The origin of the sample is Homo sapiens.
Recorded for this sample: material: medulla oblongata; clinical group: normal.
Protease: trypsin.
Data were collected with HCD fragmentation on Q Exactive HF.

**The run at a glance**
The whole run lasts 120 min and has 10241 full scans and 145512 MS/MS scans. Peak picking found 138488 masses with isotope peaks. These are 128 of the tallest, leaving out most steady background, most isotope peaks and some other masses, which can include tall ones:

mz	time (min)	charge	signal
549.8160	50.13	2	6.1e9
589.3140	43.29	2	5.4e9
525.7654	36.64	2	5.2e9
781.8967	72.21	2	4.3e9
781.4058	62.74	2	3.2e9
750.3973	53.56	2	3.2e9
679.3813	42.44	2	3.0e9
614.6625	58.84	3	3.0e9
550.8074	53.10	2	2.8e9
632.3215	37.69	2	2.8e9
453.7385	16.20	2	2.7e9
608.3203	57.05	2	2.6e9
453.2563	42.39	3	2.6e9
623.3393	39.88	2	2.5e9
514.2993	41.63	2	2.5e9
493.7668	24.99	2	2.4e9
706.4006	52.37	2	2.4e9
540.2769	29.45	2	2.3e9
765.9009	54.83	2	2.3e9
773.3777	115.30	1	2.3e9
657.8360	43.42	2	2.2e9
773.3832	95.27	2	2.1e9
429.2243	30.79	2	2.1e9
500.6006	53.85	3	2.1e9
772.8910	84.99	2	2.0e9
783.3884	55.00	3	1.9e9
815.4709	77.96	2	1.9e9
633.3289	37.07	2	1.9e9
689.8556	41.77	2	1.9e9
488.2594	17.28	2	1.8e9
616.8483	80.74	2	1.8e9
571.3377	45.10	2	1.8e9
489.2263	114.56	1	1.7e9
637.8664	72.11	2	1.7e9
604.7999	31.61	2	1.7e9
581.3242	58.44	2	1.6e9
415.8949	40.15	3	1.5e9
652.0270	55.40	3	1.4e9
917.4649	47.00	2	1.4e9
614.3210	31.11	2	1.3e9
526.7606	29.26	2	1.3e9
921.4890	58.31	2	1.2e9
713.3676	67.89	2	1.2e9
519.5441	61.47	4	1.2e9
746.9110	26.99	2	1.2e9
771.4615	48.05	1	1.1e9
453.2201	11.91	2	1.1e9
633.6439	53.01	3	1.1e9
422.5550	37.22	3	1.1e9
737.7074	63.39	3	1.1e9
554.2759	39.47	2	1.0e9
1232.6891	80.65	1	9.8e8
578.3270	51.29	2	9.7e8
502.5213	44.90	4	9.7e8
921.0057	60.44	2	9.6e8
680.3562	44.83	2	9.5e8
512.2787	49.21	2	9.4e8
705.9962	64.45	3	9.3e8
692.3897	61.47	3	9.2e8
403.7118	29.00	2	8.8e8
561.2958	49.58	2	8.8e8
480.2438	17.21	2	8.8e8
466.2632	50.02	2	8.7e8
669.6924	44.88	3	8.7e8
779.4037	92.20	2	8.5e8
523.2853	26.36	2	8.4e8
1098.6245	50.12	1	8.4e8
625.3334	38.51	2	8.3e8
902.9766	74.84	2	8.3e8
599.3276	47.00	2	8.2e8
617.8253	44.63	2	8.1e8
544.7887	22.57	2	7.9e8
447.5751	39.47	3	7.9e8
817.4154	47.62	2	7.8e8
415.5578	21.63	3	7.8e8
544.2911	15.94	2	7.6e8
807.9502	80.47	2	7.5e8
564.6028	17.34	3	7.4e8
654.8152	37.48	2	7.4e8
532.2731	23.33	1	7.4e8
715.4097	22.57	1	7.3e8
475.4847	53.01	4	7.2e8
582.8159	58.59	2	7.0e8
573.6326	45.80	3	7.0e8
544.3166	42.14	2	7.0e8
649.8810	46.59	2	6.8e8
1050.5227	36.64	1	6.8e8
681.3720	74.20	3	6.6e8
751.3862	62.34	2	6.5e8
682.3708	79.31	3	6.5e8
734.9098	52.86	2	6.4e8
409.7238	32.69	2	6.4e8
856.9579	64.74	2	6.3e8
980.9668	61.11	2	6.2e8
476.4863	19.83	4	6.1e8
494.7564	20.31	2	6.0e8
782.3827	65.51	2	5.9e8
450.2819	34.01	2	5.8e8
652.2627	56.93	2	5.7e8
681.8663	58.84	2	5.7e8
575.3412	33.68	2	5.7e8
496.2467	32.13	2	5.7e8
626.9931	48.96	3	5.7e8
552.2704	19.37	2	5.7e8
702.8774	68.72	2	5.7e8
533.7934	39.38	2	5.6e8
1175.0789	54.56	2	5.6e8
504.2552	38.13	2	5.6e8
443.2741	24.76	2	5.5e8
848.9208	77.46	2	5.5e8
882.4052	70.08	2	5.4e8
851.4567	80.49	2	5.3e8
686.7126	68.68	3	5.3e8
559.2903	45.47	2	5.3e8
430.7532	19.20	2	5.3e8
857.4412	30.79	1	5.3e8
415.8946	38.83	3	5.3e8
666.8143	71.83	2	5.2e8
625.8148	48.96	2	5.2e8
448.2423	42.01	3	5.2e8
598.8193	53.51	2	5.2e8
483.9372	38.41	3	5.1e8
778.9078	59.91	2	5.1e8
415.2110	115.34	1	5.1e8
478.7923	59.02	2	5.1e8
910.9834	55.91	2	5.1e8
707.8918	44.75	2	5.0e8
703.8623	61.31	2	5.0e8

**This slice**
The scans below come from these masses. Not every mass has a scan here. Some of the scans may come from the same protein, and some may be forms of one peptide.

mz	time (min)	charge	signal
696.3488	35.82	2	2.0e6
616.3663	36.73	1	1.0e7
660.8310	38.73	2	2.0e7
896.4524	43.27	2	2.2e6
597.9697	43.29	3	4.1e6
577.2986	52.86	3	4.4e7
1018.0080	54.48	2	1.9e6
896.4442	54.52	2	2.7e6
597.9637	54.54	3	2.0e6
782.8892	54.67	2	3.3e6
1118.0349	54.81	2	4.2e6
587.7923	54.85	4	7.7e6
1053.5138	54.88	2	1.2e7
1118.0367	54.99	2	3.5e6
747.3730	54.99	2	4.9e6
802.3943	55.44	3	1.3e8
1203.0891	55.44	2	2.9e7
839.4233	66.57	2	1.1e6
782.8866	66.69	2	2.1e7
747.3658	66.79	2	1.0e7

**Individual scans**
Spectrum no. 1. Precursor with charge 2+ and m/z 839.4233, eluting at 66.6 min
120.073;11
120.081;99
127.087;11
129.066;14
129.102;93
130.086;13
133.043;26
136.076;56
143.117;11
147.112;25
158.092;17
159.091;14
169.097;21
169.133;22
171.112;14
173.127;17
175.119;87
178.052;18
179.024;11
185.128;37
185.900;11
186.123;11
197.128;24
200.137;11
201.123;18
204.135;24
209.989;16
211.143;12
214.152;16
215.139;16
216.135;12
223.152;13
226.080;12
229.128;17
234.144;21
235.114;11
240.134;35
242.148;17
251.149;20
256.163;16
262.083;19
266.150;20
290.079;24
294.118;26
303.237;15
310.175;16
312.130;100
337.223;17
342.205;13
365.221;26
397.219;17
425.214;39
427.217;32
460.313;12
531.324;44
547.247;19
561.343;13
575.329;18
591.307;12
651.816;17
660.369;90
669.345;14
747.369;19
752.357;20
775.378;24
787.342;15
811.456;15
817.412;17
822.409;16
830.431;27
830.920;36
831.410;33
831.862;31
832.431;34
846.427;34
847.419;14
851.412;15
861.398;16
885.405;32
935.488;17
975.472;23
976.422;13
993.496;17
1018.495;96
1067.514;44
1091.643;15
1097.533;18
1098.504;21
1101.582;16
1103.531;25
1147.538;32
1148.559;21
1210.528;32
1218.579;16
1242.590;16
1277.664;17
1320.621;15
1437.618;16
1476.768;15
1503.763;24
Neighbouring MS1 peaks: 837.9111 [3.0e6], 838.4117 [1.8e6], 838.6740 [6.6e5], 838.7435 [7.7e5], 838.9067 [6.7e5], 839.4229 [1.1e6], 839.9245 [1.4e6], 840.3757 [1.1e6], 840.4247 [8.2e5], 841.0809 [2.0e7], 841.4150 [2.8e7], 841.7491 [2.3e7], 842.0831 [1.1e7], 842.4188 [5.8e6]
Top candidate: LAAYRQEADEATLAR [0.90]
Source protein: Glial fibrillary acidic protein (GFAP, P14136)
Assigned peaks:
- 136.076: imm Y
- 158.092: y1-NH3
- 175.119: y1
- 185.128: b2
- 229.128: y2-NH3
- 256.163: b3
- 531.324: y5
- 575.329: b5
- 660.369: y6
- 747.369: y13++
- 830.431: parent-H2O++
- 830.920: parent-NH3++
- 832.431: b7
- 846.427: y8
- 975.472: y9
- 1018.495: b9
- 1103.531: y10
- 1147.538: b10
- 1218.579: b11

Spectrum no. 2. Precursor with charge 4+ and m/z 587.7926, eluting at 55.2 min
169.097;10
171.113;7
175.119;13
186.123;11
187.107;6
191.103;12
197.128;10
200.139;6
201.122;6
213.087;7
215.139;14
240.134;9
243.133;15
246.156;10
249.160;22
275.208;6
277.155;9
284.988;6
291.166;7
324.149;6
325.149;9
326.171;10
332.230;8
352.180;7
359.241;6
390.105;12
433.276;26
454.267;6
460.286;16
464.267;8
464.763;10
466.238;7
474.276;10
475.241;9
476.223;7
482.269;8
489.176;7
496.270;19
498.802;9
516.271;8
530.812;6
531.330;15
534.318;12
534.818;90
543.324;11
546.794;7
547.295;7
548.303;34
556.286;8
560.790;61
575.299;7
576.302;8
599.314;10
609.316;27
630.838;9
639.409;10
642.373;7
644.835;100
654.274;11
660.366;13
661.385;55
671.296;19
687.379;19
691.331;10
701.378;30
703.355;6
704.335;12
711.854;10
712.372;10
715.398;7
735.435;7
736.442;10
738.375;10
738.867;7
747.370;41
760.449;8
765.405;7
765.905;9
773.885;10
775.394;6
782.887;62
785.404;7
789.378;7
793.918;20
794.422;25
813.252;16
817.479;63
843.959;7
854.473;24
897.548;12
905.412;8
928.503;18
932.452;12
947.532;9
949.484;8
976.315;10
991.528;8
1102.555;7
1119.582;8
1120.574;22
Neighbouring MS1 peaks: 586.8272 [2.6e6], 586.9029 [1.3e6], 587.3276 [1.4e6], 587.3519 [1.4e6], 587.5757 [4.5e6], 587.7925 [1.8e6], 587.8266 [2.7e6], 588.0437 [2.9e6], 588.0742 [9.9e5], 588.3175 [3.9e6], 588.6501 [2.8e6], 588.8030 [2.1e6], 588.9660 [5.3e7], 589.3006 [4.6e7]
Against scan 1, this peptide measures about 670.31 Da heavier. The peaks in common include scan 1's y1, y5, y6 and y13++.
Top candidate: LEAENNLAAYRQEADEATLAR [0.99]
Source protein: Glial fibrillary acidic protein (GFAP, P14136)
Assigned peaks:
- 175.119: y1
- 215.139: a2
- 243.133: b2
- 246.156: y2
- 359.241: y3
- 460.286: y4
- 531.330: y5
- 654.274: b6-NH3
- 660.366: y6
- 671.296: b6
- 711.854: y12++
- 738.375: y13-H2O++
- 738.867: y13-NH3++
- 747.370: y13++
- 773.885: y14-H2O++
- 775.394: y7
- 782.887: y14++

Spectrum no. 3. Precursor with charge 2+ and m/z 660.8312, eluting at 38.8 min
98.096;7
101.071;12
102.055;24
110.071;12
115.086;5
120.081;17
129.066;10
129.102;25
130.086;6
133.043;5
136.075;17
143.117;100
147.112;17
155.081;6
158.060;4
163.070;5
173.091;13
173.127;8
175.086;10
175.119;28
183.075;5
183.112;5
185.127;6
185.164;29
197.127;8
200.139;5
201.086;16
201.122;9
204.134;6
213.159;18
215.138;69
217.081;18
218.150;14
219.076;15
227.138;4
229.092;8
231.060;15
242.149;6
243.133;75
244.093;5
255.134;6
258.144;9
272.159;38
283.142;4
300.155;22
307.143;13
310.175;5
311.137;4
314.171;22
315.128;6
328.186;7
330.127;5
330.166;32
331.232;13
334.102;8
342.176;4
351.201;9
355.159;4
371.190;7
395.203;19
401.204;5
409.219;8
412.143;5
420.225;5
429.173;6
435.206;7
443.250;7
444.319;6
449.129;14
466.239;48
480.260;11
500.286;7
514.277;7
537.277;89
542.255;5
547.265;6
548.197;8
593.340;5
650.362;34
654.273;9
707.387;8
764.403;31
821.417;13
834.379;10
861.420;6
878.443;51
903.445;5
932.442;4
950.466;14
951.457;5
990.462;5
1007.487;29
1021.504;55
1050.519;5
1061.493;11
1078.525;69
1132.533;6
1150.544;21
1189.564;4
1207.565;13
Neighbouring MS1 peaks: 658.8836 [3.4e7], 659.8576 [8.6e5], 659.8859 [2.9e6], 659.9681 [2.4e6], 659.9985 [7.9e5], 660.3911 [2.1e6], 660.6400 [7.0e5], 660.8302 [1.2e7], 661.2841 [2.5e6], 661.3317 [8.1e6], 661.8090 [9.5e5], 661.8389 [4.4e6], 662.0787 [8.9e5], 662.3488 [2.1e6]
Top candidate: no peptide assigned

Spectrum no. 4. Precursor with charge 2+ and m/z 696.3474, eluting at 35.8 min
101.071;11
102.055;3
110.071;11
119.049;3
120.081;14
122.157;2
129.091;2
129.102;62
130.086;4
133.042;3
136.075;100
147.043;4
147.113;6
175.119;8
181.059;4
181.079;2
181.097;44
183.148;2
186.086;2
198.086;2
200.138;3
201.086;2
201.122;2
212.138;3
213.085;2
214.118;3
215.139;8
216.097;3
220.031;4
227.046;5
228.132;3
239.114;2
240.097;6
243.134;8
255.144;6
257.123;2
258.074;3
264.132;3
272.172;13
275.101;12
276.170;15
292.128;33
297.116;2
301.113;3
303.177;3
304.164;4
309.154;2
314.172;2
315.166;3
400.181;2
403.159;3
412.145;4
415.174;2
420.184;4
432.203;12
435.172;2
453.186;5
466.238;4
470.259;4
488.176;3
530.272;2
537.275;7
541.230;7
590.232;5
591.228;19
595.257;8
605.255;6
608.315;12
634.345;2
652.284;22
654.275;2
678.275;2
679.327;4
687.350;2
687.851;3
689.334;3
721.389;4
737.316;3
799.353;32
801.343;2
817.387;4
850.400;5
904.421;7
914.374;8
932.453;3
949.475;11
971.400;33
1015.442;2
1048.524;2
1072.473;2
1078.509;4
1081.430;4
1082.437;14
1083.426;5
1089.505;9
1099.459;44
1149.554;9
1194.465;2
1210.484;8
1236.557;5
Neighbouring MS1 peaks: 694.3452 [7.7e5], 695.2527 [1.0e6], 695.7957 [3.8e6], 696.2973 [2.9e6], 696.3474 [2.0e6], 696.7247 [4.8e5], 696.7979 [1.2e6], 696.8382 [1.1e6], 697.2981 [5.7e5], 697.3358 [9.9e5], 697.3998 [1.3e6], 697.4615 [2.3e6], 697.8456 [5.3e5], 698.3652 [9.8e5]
Top candidate: LEAENNLAAYRQ [0.85]
Source protein: Glial fibrillary acidic protein (GFAP, P14136)
Assigned peaks:
- 101.071: imm Q
- 102.055: imm E
- 136.075: imm Y
- 215.139: a2
- 243.134: b2
- 303.177: y2
- 314.172: b3
- 466.238: y3
- 537.275: y4
- 608.315: y5
- 654.275: b6-NH3
- 687.350: parent-H2O++
- 687.851: parent-H2O++ iso1
- 721.389: y6
- 932.453: y8-NH3
- 949.475: y8
- 1072.473: b10-NH3
- 1078.509: y9
- 1089.505: b10
- 1149.554: y10

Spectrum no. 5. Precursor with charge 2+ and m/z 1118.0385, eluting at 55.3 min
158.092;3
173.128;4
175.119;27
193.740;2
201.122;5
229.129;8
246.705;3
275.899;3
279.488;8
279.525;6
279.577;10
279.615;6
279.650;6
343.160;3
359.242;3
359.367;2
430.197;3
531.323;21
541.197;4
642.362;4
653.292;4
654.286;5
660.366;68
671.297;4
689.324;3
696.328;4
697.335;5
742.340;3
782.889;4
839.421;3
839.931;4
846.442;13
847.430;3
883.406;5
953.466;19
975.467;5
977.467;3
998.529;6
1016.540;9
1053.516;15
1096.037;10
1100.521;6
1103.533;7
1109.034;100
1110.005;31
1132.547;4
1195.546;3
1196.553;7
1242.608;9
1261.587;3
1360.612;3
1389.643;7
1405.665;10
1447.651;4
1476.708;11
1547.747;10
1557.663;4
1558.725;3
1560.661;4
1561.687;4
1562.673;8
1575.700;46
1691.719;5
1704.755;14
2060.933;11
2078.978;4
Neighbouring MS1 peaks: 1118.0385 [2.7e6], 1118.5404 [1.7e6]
Against scan 2, the neutral mass is about 113.08 Da lighter. Recurring here: that scan's y1, y3, y5, y6 and y14++.
Top candidate: EAENNLAAYRQEADEATLAR [0.99]
Source protein: Glial fibrillary acidic protein (GFAP, P14136)
Assigned peaks:
- 158.092: y1-NH3
- 175.119: y1
- 229.129: y2-NH3
- 359.242: y3
- 531.323: y5
- 541.197: b5-NH3
- 642.362: y6-H2O
- 653.292: b6-H2O
- 654.286: b6-NH3
- 660.366: y6
- 671.297: b6
- 742.340: b7
- 782.889: y14++
- 839.421: y15++
- 846.442: y8
- 953.466: y17++
- 975.467: y9
- 1053.516: y19++
- 1103.533: y10
- 1109.034: parent-H2O++
- 1132.547: b10
- 1242.608: b11-H2O
- 1389.643: b12
- 1405.665: y12-NH3
- 1476.708: y13-NH3
- 1547.747: y14-NH3
- 1557.663: b14-H2O
- 1575.700: b14
- 1704.755: b15
- 2060.933: b19

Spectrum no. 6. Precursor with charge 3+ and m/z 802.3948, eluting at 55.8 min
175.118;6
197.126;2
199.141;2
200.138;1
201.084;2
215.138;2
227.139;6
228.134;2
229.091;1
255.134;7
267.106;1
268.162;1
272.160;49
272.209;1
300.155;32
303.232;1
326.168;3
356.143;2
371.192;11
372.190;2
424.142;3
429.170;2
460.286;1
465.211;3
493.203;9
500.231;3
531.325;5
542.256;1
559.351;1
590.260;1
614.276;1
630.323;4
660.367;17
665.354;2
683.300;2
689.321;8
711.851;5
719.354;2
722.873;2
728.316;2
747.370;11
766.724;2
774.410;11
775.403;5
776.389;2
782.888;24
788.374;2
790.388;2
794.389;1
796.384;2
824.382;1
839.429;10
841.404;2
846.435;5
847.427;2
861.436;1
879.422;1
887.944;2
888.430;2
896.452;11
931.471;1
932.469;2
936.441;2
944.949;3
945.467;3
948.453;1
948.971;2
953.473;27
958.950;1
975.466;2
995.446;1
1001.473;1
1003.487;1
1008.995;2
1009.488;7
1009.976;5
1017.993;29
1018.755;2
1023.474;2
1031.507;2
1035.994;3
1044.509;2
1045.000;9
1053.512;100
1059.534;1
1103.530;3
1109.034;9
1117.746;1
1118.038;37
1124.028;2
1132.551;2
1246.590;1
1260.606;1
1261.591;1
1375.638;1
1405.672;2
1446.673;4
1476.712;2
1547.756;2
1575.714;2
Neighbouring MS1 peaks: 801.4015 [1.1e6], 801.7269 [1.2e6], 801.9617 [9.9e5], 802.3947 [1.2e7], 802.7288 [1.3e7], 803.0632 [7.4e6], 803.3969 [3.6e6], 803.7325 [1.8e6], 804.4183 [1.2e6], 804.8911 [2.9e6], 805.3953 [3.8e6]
Against scan 2, this peptide measures about 57.02 Da heavier. The peaks in common include scan 2's y1, y4, y5, y6, y12++, y13++ and y14++. Moved by the same mass: scan 2's b2 to 300.155, b6 to 728.316.
Top candidate: (cam)-LEAENNLAAYRQEADEATLAR [0.85]
Source protein: Glial fibrillary acidic protein (GFAP, P14136)
Assigned peaks:
- 175.118: y1
- 197.126: internal-TL-H2O
- 200.138: internal-NL-CO
- 215.138: internal-TL
- 228.134: internal-NL
- 229.091: internal-NN
- 272.160: a2
- 300.155: b2
- 371.192: b3
- 429.170: internal-AENN
- 460.286: y4
- 500.231: b4
- 531.325: y5
- 614.276: b5
- 630.323: y11++
- 660.367: y6
- 711.851: y12++
- 728.316: b6
- 747.370: y13++
- 782.888: y14++
- 796.384: parent-H2O+++
- 824.382: b7-NH3
- 839.429: y15++
- 841.404: b7
- 846.435: y8
- 887.944: y16-NH3++
- 896.452: y16++
- 953.473: y17++
- 975.466: y9
- 1008.995: y18-H2O++
- 1009.488: y18-NH3++
- 1017.993: y18++
- 1044.509: y19-H2O++
- 1045.000: y19-NH3++
- 1053.512: y19++
- 1103.530: y10
- 1109.034: y20-H2O++
- 1118.038: y20++
- 1405.672: y12-NH3
- 1476.712: y13-NH3
- 1547.756: y14-NH3

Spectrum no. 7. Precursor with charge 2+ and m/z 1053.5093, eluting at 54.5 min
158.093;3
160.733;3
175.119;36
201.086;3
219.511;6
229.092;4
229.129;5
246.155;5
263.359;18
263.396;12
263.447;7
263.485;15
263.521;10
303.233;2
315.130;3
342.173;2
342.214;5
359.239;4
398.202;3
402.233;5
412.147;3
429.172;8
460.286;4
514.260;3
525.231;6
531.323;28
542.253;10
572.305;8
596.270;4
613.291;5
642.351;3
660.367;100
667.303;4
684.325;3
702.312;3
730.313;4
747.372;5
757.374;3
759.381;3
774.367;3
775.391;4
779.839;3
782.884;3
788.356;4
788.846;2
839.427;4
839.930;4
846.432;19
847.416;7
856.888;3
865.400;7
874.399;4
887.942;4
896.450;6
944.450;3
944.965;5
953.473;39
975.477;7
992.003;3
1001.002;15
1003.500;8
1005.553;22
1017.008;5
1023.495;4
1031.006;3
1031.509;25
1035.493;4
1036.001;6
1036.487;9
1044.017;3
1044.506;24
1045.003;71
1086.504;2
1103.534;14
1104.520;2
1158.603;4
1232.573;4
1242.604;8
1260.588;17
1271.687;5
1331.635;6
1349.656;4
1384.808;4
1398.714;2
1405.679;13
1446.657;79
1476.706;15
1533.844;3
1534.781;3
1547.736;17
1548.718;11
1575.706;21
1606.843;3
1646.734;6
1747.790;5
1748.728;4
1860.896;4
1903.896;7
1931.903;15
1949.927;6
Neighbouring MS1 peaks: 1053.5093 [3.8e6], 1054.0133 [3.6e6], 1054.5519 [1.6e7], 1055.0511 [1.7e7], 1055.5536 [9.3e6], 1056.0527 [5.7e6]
Against scan 5, the neutral mass is about 129.06 Da lighter. The peaks in common include that scan's y5, y6, y8, y9, y10, y14++, y15++ and y17++. Moved by the same mass: scan 5's b7 to 613.291 (b6 here), b10 to 1003.500 (b9 here), b12 to 1260.588 (b11 here), b14 to 1446.657 (b13 here), b15 to 1575.706 (b14 here).
Top candidate: AENNLAAYRQEADEATLAR [0.99]
Source protein: Glial fibrillary acidic protein (GFAP, P14136)
Assigned peaks:
- 158.093: y1-NH3
- 175.119: y1
- 201.086: b2
- 229.092: internal-NN
- 229.129: y2-NH3
- 246.155: y2
- 315.130: b3
- 342.214: y3-NH3
- 359.239: y3
- 412.147: b4-NH3
- 429.172: b4
- 460.286: y4
- 514.260: a5
- 525.231: b5-NH3
- 531.323: y5
- 542.253: b5
- 596.270: b6-NH3
- 613.291: b6
- 642.351: y6-H2O
- 660.367: y6
- 667.303: b7-NH3
- 684.325: b7
- 747.372: y13++
- 757.374: y7-H2O
- 774.367: y14-NH3++
- 775.391: y7
- 779.839: b14-NH3++
- 782.884: y14++
- 788.356: b14++
- 839.427: y15++
- 839.930: y15++ iso1
- 846.432: y8
- 865.400: b16-H2O++
- 874.399: b16++
- 887.942: y16-NH3++
- 896.450: y16++
- 944.965: y17-NH3++
- 953.473: y17++
- 975.477: y9
- 1003.500: b9
- 1044.506: parent-H2O++
- 1045.003: parent-NH3++
- 1086.504: y10-NH3
- 1103.534: y10
- 1242.604: b11-H2O
- 1260.588: b11
- 1331.635: b12
- 1405.679: y12-NH3
- 1446.657: b13
- 1476.706: y13-NH3
- 1547.736: y14-NH3
- 1575.706: b14
- 1646.734: b15
- 1747.790: b16
- 1860.896: b17
- 1931.903: b18

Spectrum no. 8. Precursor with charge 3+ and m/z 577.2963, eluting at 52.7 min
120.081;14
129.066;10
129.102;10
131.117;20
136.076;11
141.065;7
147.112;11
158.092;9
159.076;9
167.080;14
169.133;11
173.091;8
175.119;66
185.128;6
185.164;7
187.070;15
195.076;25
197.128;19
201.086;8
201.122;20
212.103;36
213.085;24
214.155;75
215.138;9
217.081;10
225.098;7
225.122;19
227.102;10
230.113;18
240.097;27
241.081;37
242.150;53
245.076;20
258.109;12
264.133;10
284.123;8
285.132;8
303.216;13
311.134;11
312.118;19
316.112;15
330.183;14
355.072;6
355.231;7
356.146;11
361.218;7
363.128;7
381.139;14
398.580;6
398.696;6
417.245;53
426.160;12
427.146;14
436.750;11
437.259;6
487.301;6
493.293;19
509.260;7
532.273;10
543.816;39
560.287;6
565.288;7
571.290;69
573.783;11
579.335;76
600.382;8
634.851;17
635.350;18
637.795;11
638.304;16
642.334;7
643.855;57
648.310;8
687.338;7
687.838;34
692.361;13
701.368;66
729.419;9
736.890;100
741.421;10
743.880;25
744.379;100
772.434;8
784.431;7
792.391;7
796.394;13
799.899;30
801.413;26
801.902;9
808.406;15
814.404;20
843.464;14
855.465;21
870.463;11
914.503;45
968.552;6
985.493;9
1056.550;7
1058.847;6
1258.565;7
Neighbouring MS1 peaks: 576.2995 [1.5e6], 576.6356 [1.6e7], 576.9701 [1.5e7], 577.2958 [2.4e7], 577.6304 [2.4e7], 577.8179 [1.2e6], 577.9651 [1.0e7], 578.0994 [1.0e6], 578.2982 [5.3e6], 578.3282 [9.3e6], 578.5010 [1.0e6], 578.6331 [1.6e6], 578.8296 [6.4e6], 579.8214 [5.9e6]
Top candidate: QEADEATLARLDLER [0.99]
Source protein: Glial fibrillary acidic protein (GFAP, P14136)
Assigned peaks:
- 158.092: y1-NH3
- 159.076: internal-AD-CO
- 173.091: internal-AT
- 175.119: y1
- 185.128: internal-LA
- 187.070: internal-AD
- 197.128: internal-TL-H2O
- 201.086: internal-EA
- 215.138: internal-TL
- 217.081: internal-DE-CO
- 230.113: a2
- 240.097: b2-H2O
- 241.081: b2-NH3
- 245.076: internal-DE
- 258.109: b2
- 311.134: b3-H2O
- 312.118: b3-NH3
- 316.112: internal-EAD
- 417.245: y3
- 426.160: b4-H2O
- 427.146: b4-NH3
- 436.750: y7++
- 493.293: y8++
- 532.273: y4
- 543.816: y9++
- 571.290: parent-H2O+++
- 579.335: y10++
- 634.851: y11-H2O++
- 635.350: y11-NH3++
- 643.855: y11++
- 648.310: b12-H2O++
- 692.361: y12-H2O++
- 701.368: y12++
- 736.890: y13++
- 784.431: y6-NH3
- 801.413: y14++
- 855.465: y7-NH3
- 968.552: y8-NH3

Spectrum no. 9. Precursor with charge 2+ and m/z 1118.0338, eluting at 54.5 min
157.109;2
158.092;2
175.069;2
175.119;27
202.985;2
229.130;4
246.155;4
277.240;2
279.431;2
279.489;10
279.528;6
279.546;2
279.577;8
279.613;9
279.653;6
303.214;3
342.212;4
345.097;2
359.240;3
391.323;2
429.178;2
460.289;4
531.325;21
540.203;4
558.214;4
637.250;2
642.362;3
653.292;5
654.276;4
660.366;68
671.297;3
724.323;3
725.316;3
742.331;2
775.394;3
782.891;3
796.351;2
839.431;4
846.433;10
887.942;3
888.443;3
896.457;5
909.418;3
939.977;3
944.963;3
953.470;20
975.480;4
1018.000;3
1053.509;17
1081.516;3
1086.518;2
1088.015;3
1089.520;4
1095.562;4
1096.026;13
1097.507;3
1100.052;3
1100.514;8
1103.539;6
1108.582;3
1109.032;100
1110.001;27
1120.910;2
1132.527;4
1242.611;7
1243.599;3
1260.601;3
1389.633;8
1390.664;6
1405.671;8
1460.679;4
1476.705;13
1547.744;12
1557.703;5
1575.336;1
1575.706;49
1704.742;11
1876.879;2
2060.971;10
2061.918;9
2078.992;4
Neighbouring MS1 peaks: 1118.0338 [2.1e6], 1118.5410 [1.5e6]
The same precursor as scan 5. The peaks in common include that scan's y6, y8, y9, y10, y14++, y15++, y17++ and y19++.
Top candidate: EAENNLAAYRQEADEATLAR [0.99]
Source protein: Glial fibrillary acidic protein (GFAP, P14136)
Assigned peaks:
- 157.109: y1-H2O
- 158.092: y1-NH3
- 175.119: y1
- 229.130: y2-NH3
- 246.155: y2
- 342.212: y3-NH3
- 359.240: y3
- 460.289: y4
- 531.325: y5
- 540.203: b5-H2O
- 558.214: b5
- 642.362: y6-H2O
- 653.292: b6-H2O
- 654.276: b6-NH3
- 660.366: y6
- 671.297: b6
- 724.323: b7-H2O
- 725.316: b7-NH3
- 742.331: b7
- 775.394: y7
- 782.891: y14++
- 796.351: b8-NH3
- 839.431: y15++
- 846.433: y8
- 887.942: y16-NH3++
- 888.443: y16-NH3++ iso1
- 896.457: y16++
- 944.963: y17-NH3++
- 953.470: y17++
- 975.480: y9
- 1018.000: y18++
- 1053.509: y19++
- 1086.518: y10-NH3
- 1103.539: y10
- 1109.032: parent-H2O++
- 1132.527: b10
- 1242.611: y11-NH3
- 1260.601: b11
- 1389.633: b12
- 1405.671: y12-NH3
- 1460.679: b13
- 1476.705: y13-NH3
- 1547.744: y14-NH3
- 1557.703: b14-H2O
- 1575.706: b14
- 1704.742: b15
- 2060.971: b19

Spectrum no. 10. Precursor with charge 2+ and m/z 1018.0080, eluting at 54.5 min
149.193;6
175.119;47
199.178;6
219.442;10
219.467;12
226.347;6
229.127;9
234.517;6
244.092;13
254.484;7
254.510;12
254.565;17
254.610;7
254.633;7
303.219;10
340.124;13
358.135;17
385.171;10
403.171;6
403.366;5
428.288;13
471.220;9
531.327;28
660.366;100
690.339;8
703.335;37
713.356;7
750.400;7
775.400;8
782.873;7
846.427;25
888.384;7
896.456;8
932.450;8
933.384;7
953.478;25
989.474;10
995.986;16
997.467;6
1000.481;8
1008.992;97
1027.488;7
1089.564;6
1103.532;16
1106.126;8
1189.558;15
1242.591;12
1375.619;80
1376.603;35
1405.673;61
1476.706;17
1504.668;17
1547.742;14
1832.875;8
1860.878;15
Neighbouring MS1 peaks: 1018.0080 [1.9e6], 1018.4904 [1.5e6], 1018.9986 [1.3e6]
Compared with scan 7, the neutral mass is about 71.00 Da lighter. Recurring here: that scan's y1, y5, y6, y7, y8, y10, y16++ and y17++. Moved by the same mass: scan 7's b18 to 1860.878 (b17 here).
Top candidate: ENNLAAYRQEADEATLAR [0.90]
Source protein: Glial fibrillary acidic protein (GFAP, P14136)
Assigned peaks:
- 175.119: y1
- 229.127: y2-NH3
- 244.092: b2
- 340.124: b3-H2O
- 358.135: b3
- 471.220: b4
- 531.327: y5
- 660.366: y6
- 703.335: y12-NH3++
- 775.400: y7
- 846.427: y8
- 896.456: y16++
- 932.450: b8
- 953.478: y17++
- 1008.992: parent-H2O++
- 1103.532: y10
- 1189.558: b10
- 1242.591: b11-H2O
- 1375.619: b12
- 1405.673: y12-NH3
- 1476.706: y13-NH3
- 1504.668: b13
- 1547.742: y14-NH3
- 1832.875: a17
- 1860.878: b17

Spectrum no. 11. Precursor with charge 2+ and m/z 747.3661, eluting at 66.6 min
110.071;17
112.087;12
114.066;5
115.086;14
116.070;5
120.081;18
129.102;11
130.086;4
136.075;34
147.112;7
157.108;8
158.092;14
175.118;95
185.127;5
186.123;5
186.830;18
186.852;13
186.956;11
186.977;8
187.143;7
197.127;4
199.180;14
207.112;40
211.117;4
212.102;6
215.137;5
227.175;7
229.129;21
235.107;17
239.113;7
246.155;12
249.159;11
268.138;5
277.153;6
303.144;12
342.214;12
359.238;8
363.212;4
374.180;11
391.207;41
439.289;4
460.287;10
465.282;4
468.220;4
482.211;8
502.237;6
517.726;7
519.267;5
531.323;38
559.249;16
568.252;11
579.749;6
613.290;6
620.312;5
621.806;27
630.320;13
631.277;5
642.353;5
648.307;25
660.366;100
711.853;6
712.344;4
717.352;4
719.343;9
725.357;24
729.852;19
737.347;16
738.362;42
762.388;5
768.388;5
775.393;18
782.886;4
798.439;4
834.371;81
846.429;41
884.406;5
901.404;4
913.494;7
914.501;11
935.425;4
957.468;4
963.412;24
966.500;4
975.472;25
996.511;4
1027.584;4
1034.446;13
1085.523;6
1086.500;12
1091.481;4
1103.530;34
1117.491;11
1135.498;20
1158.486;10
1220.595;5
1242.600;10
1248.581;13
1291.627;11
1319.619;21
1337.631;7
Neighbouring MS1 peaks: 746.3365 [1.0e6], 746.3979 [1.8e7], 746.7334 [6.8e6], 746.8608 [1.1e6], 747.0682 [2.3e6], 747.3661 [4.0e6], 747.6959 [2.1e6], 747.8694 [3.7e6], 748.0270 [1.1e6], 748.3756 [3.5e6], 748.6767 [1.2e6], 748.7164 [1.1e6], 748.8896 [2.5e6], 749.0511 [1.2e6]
Relative to scan 1, the neutral mass is about 184.11 Da lighter. Shared peaks include scan 1's y1, y5, y6, y8, y9 and y10. Shifted by that mass: that scan's b5 to 391.207 (b3 here), b7 to 648.307 (b5 here), b9 to 834.371 (b7 here), b10 to 963.412 (b8 here), b11 to 1034.446 (b9 here).
Top candidate: AYRQEADEATLAR [0.99]
Source protein: Glial fibrillary acidic protein (GFAP, P14136)
Assigned peaks:
- 112.087: imm R-NH3
- 136.075: imm Y
- 157.108: y1-H2O
- 158.092: y1-NH3
- 175.118: y1
- 185.127: internal-LA
- 187.143: internal-TL-CO
- 197.127: internal-TL-H2O
- 207.112: a2
- 215.137: internal-TL
- 229.129: y2-NH3
- 235.107: b2
- 246.155: y2
- 342.214: y3-NH3
- 359.238: y3
- 363.212: a3
- 374.180: b3-NH3
- 391.207: b3
- 460.287: y4
- 482.211: b8++
- 502.237: b4-NH3
- 517.726: b9++
- 519.267: b4
- 531.323: y5
- 559.249: b10-H2O++
- 568.252: b10++
- 620.312: a5
- 621.806: y11-NH3++
- 630.320: y11++
- 631.277: b5-NH3
- 642.353: y6-H2O
- 648.307: b5
- 660.366: y6
- 711.853: y12++
- 719.343: b6
- 738.362: parent-H2O++
- 775.393: y7
- 834.371: b7
- 846.429: y8
- 957.468: y9-H2O
- 963.412: b8
- 975.472: y9
- 1034.446: b9
- 1085.523: y10-H2O
- 1086.500: y10-NH3
- 1103.530: y10
- 1117.491: b10-H2O
- 1135.498: b10
- 1242.600: y11-NH3
- 1248.581: b11
- 1291.627: a12
- 1319.619: b12

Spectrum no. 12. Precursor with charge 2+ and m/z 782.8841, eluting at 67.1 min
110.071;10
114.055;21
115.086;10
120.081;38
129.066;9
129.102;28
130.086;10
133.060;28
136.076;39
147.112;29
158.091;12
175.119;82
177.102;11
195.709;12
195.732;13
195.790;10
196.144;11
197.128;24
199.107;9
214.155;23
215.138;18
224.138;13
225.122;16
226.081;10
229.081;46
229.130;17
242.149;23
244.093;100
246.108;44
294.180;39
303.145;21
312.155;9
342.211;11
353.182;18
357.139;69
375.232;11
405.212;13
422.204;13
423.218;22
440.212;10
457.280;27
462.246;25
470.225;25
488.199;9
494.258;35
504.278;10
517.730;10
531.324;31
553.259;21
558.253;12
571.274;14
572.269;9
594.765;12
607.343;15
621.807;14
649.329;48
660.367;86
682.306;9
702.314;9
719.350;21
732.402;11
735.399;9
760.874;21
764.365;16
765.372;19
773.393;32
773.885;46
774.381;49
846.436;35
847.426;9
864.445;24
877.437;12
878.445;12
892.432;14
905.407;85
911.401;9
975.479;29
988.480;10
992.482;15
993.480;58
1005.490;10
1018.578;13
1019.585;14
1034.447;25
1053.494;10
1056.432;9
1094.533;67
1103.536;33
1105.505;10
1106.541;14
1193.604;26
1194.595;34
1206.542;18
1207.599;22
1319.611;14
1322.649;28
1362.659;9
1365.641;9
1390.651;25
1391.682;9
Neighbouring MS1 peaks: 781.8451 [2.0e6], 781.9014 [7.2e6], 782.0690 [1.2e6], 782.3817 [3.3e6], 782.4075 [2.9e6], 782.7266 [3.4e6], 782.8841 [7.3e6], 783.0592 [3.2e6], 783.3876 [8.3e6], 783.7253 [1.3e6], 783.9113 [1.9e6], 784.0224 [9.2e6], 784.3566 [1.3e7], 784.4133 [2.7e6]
Against scan 11, the neutral mass is about 71.04 Da heavier. The peaks in common include that scan's y1, y5, y6, y8, y9 and y10. Shifted by that mass, divided by the ion's charge: that scan's b3 to 462.246 (b4 here), b5 to 719.350 (b6 here), b7 to 905.407 (b8 here), b8 to 1034.447 (b9 here), b8++ to 517.730 (b9++ here).
Top candidate: AAYRQEADEATLAR [0.99]
Source protein: Glial fibrillary acidic protein (GFAP, P14136)
Assigned peaks:
- 115.086: a2
- 136.076: imm Y
- 158.091: y1-NH3
- 175.119: y1
- 229.130: y2-NH3
- 342.211: y3-NH3
- 462.246: b4
- 517.730: b9++
- 531.324: y5
- 553.259: b10++
- 594.765: b11-H2O++
- 621.807: y11-NH3++
- 660.367: y6
- 702.314: b6-NH3
- 719.350: b6
- 773.885: parent-H2O++
- 774.381: parent-NH3++
- 846.436: y8
- 905.407: b8
- 975.479: y9
- 1034.447: b9
- 1103.536: y10
- 1105.505: b10
- 1206.542: b11
- 1319.611: b12
- 1362.659: a13
- 1390.651: b13

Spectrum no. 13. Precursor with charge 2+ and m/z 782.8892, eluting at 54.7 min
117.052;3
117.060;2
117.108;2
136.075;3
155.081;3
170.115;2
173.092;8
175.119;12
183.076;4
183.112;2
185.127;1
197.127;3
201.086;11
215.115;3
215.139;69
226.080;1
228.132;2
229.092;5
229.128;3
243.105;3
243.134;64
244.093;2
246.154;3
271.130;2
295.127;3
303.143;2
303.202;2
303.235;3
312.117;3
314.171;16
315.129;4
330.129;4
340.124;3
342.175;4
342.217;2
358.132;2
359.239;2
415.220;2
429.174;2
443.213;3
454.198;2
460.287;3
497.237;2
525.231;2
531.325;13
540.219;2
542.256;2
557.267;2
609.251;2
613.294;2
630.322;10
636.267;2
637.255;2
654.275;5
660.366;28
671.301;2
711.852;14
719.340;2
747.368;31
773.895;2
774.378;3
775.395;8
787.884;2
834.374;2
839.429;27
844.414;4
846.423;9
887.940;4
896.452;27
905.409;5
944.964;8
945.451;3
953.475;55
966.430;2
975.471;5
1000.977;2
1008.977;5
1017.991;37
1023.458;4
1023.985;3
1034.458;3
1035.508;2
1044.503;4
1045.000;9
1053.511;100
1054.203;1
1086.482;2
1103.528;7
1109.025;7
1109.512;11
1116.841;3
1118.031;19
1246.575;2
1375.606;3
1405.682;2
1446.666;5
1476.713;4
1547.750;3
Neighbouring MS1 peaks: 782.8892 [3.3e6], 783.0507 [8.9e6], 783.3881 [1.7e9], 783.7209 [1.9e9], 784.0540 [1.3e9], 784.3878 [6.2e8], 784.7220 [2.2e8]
The same precursor as scan 12, but 12 min earlier. Recurring here: scan 12's b8, b9, y1, y5, y6, y8, y9 and y10.
Top candidate: AAYRQEADEATLAR [0.99]
Source protein: Glial fibrillary acidic protein (GFAP, P14136)
Assigned peaks:
- 136.075: imm Y
- 175.119: y1
- 229.128: y2-NH3
- 246.154: y2
- 342.217: y3-NH3
- 359.239: y3
- 415.220: internal-EATL
- 460.287: y4
- 531.325: y5
- 630.322: y11++
- 660.366: y6
- 711.852: y12++
- 719.340: b6
- 747.368: y13++
- 774.378: parent-NH3++
- 775.395: y7
- 846.423: y8
- 905.409: b8
- 975.471: y9
- 1034.458: b9
- 1103.528: y10
- 1405.682: y12-NH3
- 1476.713: y13-NH3

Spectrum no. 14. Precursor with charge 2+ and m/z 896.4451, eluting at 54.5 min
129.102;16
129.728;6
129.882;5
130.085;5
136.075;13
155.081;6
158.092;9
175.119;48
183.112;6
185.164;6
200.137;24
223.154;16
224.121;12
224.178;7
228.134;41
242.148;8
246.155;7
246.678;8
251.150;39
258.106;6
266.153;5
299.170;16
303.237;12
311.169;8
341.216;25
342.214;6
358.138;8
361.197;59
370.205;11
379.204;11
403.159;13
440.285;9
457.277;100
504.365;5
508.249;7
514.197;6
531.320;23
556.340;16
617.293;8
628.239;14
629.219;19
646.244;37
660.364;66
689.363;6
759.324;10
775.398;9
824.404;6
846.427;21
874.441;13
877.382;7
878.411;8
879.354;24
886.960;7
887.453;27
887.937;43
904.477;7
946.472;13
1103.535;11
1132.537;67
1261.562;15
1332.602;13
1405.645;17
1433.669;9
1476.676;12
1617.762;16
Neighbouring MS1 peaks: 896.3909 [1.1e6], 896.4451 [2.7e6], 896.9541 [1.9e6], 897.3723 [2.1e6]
Against scan 1, this peptide measures about 114.04 Da heavier. Recurring here: that scan's y1, y5, y6, y8 and y10. Moved by the same mass: scan 1's b2 to 299.170 (b3 here), b3 to 370.205 (b4 here), b5 to 689.363 (b6 here), b7 to 946.472 (b8 here), b9 to 1132.537 (b10 here).
Top candidate: NLAAYRQEADEATLAR [0.90]
Source protein: Glial fibrillary acidic protein (GFAP, P14136)
Assigned peaks:
- 136.075: imm Y
- 158.092: y1-NH3
- 175.119: y1
- 200.137: a2
- 228.134: b2
- 246.155: y2
- 258.106: internal-QE
- 299.170: b3
- 342.214: y3-NH3
- 370.205: b4
- 531.320: y5
- 660.364: y6
- 689.363: b6
- 775.398: y7
- 846.427: y8
- 887.453: parent-H2O++
- 887.937: parent-NH3++
- 946.472: b8
- 1103.535: y10
- 1132.537: b10
- 1261.562: b11
- 1332.602: b12
- 1405.645: y12-NH3
- 1433.669: b13
- 1476.676: y13-NH3
- 1617.762: b15

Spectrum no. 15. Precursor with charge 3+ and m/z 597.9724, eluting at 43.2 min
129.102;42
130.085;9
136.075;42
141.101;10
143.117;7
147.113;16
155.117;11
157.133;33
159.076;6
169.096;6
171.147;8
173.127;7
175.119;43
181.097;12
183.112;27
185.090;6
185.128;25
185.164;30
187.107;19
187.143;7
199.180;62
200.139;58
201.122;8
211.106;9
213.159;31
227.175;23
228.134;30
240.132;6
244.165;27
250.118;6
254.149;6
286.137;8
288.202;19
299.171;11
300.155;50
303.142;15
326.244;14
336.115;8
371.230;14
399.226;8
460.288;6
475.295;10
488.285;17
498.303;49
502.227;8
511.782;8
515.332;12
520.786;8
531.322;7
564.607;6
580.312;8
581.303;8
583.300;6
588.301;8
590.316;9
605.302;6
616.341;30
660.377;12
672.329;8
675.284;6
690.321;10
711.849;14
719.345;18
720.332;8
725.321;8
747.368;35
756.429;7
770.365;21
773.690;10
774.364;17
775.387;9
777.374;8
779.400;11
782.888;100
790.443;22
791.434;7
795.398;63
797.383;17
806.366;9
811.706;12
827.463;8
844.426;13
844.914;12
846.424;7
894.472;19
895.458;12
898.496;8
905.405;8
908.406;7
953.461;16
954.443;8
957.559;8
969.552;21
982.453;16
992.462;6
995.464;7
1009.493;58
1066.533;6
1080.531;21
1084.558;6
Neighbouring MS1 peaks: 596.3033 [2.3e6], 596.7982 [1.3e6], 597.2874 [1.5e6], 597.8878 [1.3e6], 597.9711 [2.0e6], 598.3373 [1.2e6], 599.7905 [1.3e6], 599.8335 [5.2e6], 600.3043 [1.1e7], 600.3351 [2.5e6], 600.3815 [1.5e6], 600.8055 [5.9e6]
The same neutral mass as scan 14, at another charge, but 11 min earlier. Shared peaks include that scan's b2, b3, y1, y5, y7 and y8.
Top candidate: NLAAYRQEADEATLAR [0.99]
Source protein: Glial fibrillary acidic protein (GFAP, P14136)
Assigned peaks:
- 136.075: imm Y
- 175.119: y1
- 200.139: a2
- 211.106: b2-NH3
- 228.134: b2
- 299.171: b3
- 460.288: y4
- 531.322: y5
- 711.849: y12++
- 747.368: y13++
- 774.364: y14-NH3++
- 775.387: y7
- 782.888: y14++
- 846.424: y8

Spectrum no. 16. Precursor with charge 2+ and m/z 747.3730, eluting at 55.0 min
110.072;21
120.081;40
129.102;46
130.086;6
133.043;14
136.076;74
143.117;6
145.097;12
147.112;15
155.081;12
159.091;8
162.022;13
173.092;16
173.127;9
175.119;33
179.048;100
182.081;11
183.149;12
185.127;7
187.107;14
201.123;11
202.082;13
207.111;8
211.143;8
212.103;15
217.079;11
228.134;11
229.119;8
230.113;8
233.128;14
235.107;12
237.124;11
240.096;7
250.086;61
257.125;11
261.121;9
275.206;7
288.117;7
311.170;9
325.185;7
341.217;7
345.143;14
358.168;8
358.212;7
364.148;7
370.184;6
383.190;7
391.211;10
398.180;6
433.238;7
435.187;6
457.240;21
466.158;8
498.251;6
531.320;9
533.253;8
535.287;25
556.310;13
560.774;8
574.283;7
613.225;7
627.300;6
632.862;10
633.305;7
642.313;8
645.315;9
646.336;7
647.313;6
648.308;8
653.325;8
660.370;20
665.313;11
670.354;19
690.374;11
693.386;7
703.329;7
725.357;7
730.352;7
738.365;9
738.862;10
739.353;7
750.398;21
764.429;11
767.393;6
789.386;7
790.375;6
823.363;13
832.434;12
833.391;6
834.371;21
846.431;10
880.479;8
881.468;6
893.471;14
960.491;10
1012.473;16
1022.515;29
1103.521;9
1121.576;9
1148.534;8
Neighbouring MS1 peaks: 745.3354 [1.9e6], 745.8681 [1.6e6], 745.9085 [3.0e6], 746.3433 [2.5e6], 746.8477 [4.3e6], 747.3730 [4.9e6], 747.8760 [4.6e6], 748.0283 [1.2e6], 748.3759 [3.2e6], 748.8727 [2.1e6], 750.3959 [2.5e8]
The same precursor as scan 11, but 12 min earlier. The peaks in common include that scan's b3, b5, b7, y1, y5, y6, y8 and y10.
Top candidate: AYRQEADEATLAR [0.60]
Source protein: Glial fibrillary acidic protein (GFAP, P14136), if the peptide is right
Assigned peaks:
- 136.076: imm Y
- 175.119: y1
- 207.111: a2
- 235.107: b2
- 391.211: b3
- 531.320: y5
- 648.308: b5
- 660.370: y6
- 703.329: y12-NH3++
- 738.365: parent-H2O++
- 738.862: parent-NH3++
- 834.371: b7
- 846.431: y8
- 1103.521: y10

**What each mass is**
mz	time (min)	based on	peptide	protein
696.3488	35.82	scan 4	LEAENNLAAYRQ	GFAP
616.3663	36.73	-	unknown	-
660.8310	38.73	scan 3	unknown	-
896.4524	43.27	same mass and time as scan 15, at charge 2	NLAAYRQEADEATLAR	GFAP
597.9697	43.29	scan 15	NLAAYRQEADEATLAR	GFAP
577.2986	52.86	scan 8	QEADEATLARLDLER	GFAP
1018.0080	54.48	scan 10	ENNLAAYRQEADEATLAR	GFAP
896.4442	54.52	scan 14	NLAAYRQEADEATLAR	GFAP
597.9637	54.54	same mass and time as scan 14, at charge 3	NLAAYRQEADEATLAR	GFAP
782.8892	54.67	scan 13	AAYRQEADEATLAR	GFAP
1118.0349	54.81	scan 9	EAENNLAAYRQEADEATLAR	GFAP
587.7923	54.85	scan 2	LEAENNLAAYRQEADEATLAR	GFAP
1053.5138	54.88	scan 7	AENNLAAYRQEADEATLAR	GFAP
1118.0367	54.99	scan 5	EAENNLAAYRQEADEATLAR	GFAP
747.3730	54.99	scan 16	AYRQEADEATLAR (uncertain)	GFAP, if the peptide is right
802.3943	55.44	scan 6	(cam)-LEAENNLAAYRQEADEATLAR	GFAP
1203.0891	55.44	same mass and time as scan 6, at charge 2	(cam)-LEAENNLAAYRQEADEATLAR	GFAP
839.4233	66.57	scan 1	LAAYRQEADEATLAR	GFAP
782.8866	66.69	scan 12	AAYRQEADEATLAR	GFAP
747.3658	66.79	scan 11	AYRQEADEATLAR	GFAP

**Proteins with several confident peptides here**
- Scans 1, 2, 4, 5, 6, 7, 8, 9, 10, 11, 12, 13, 14 and 15: 10 peptides of Glial fibrillary acidic protein (GFAP, P14136). These scans cover residues 163-188 of its 432 residues. Scan 16 may belong here too.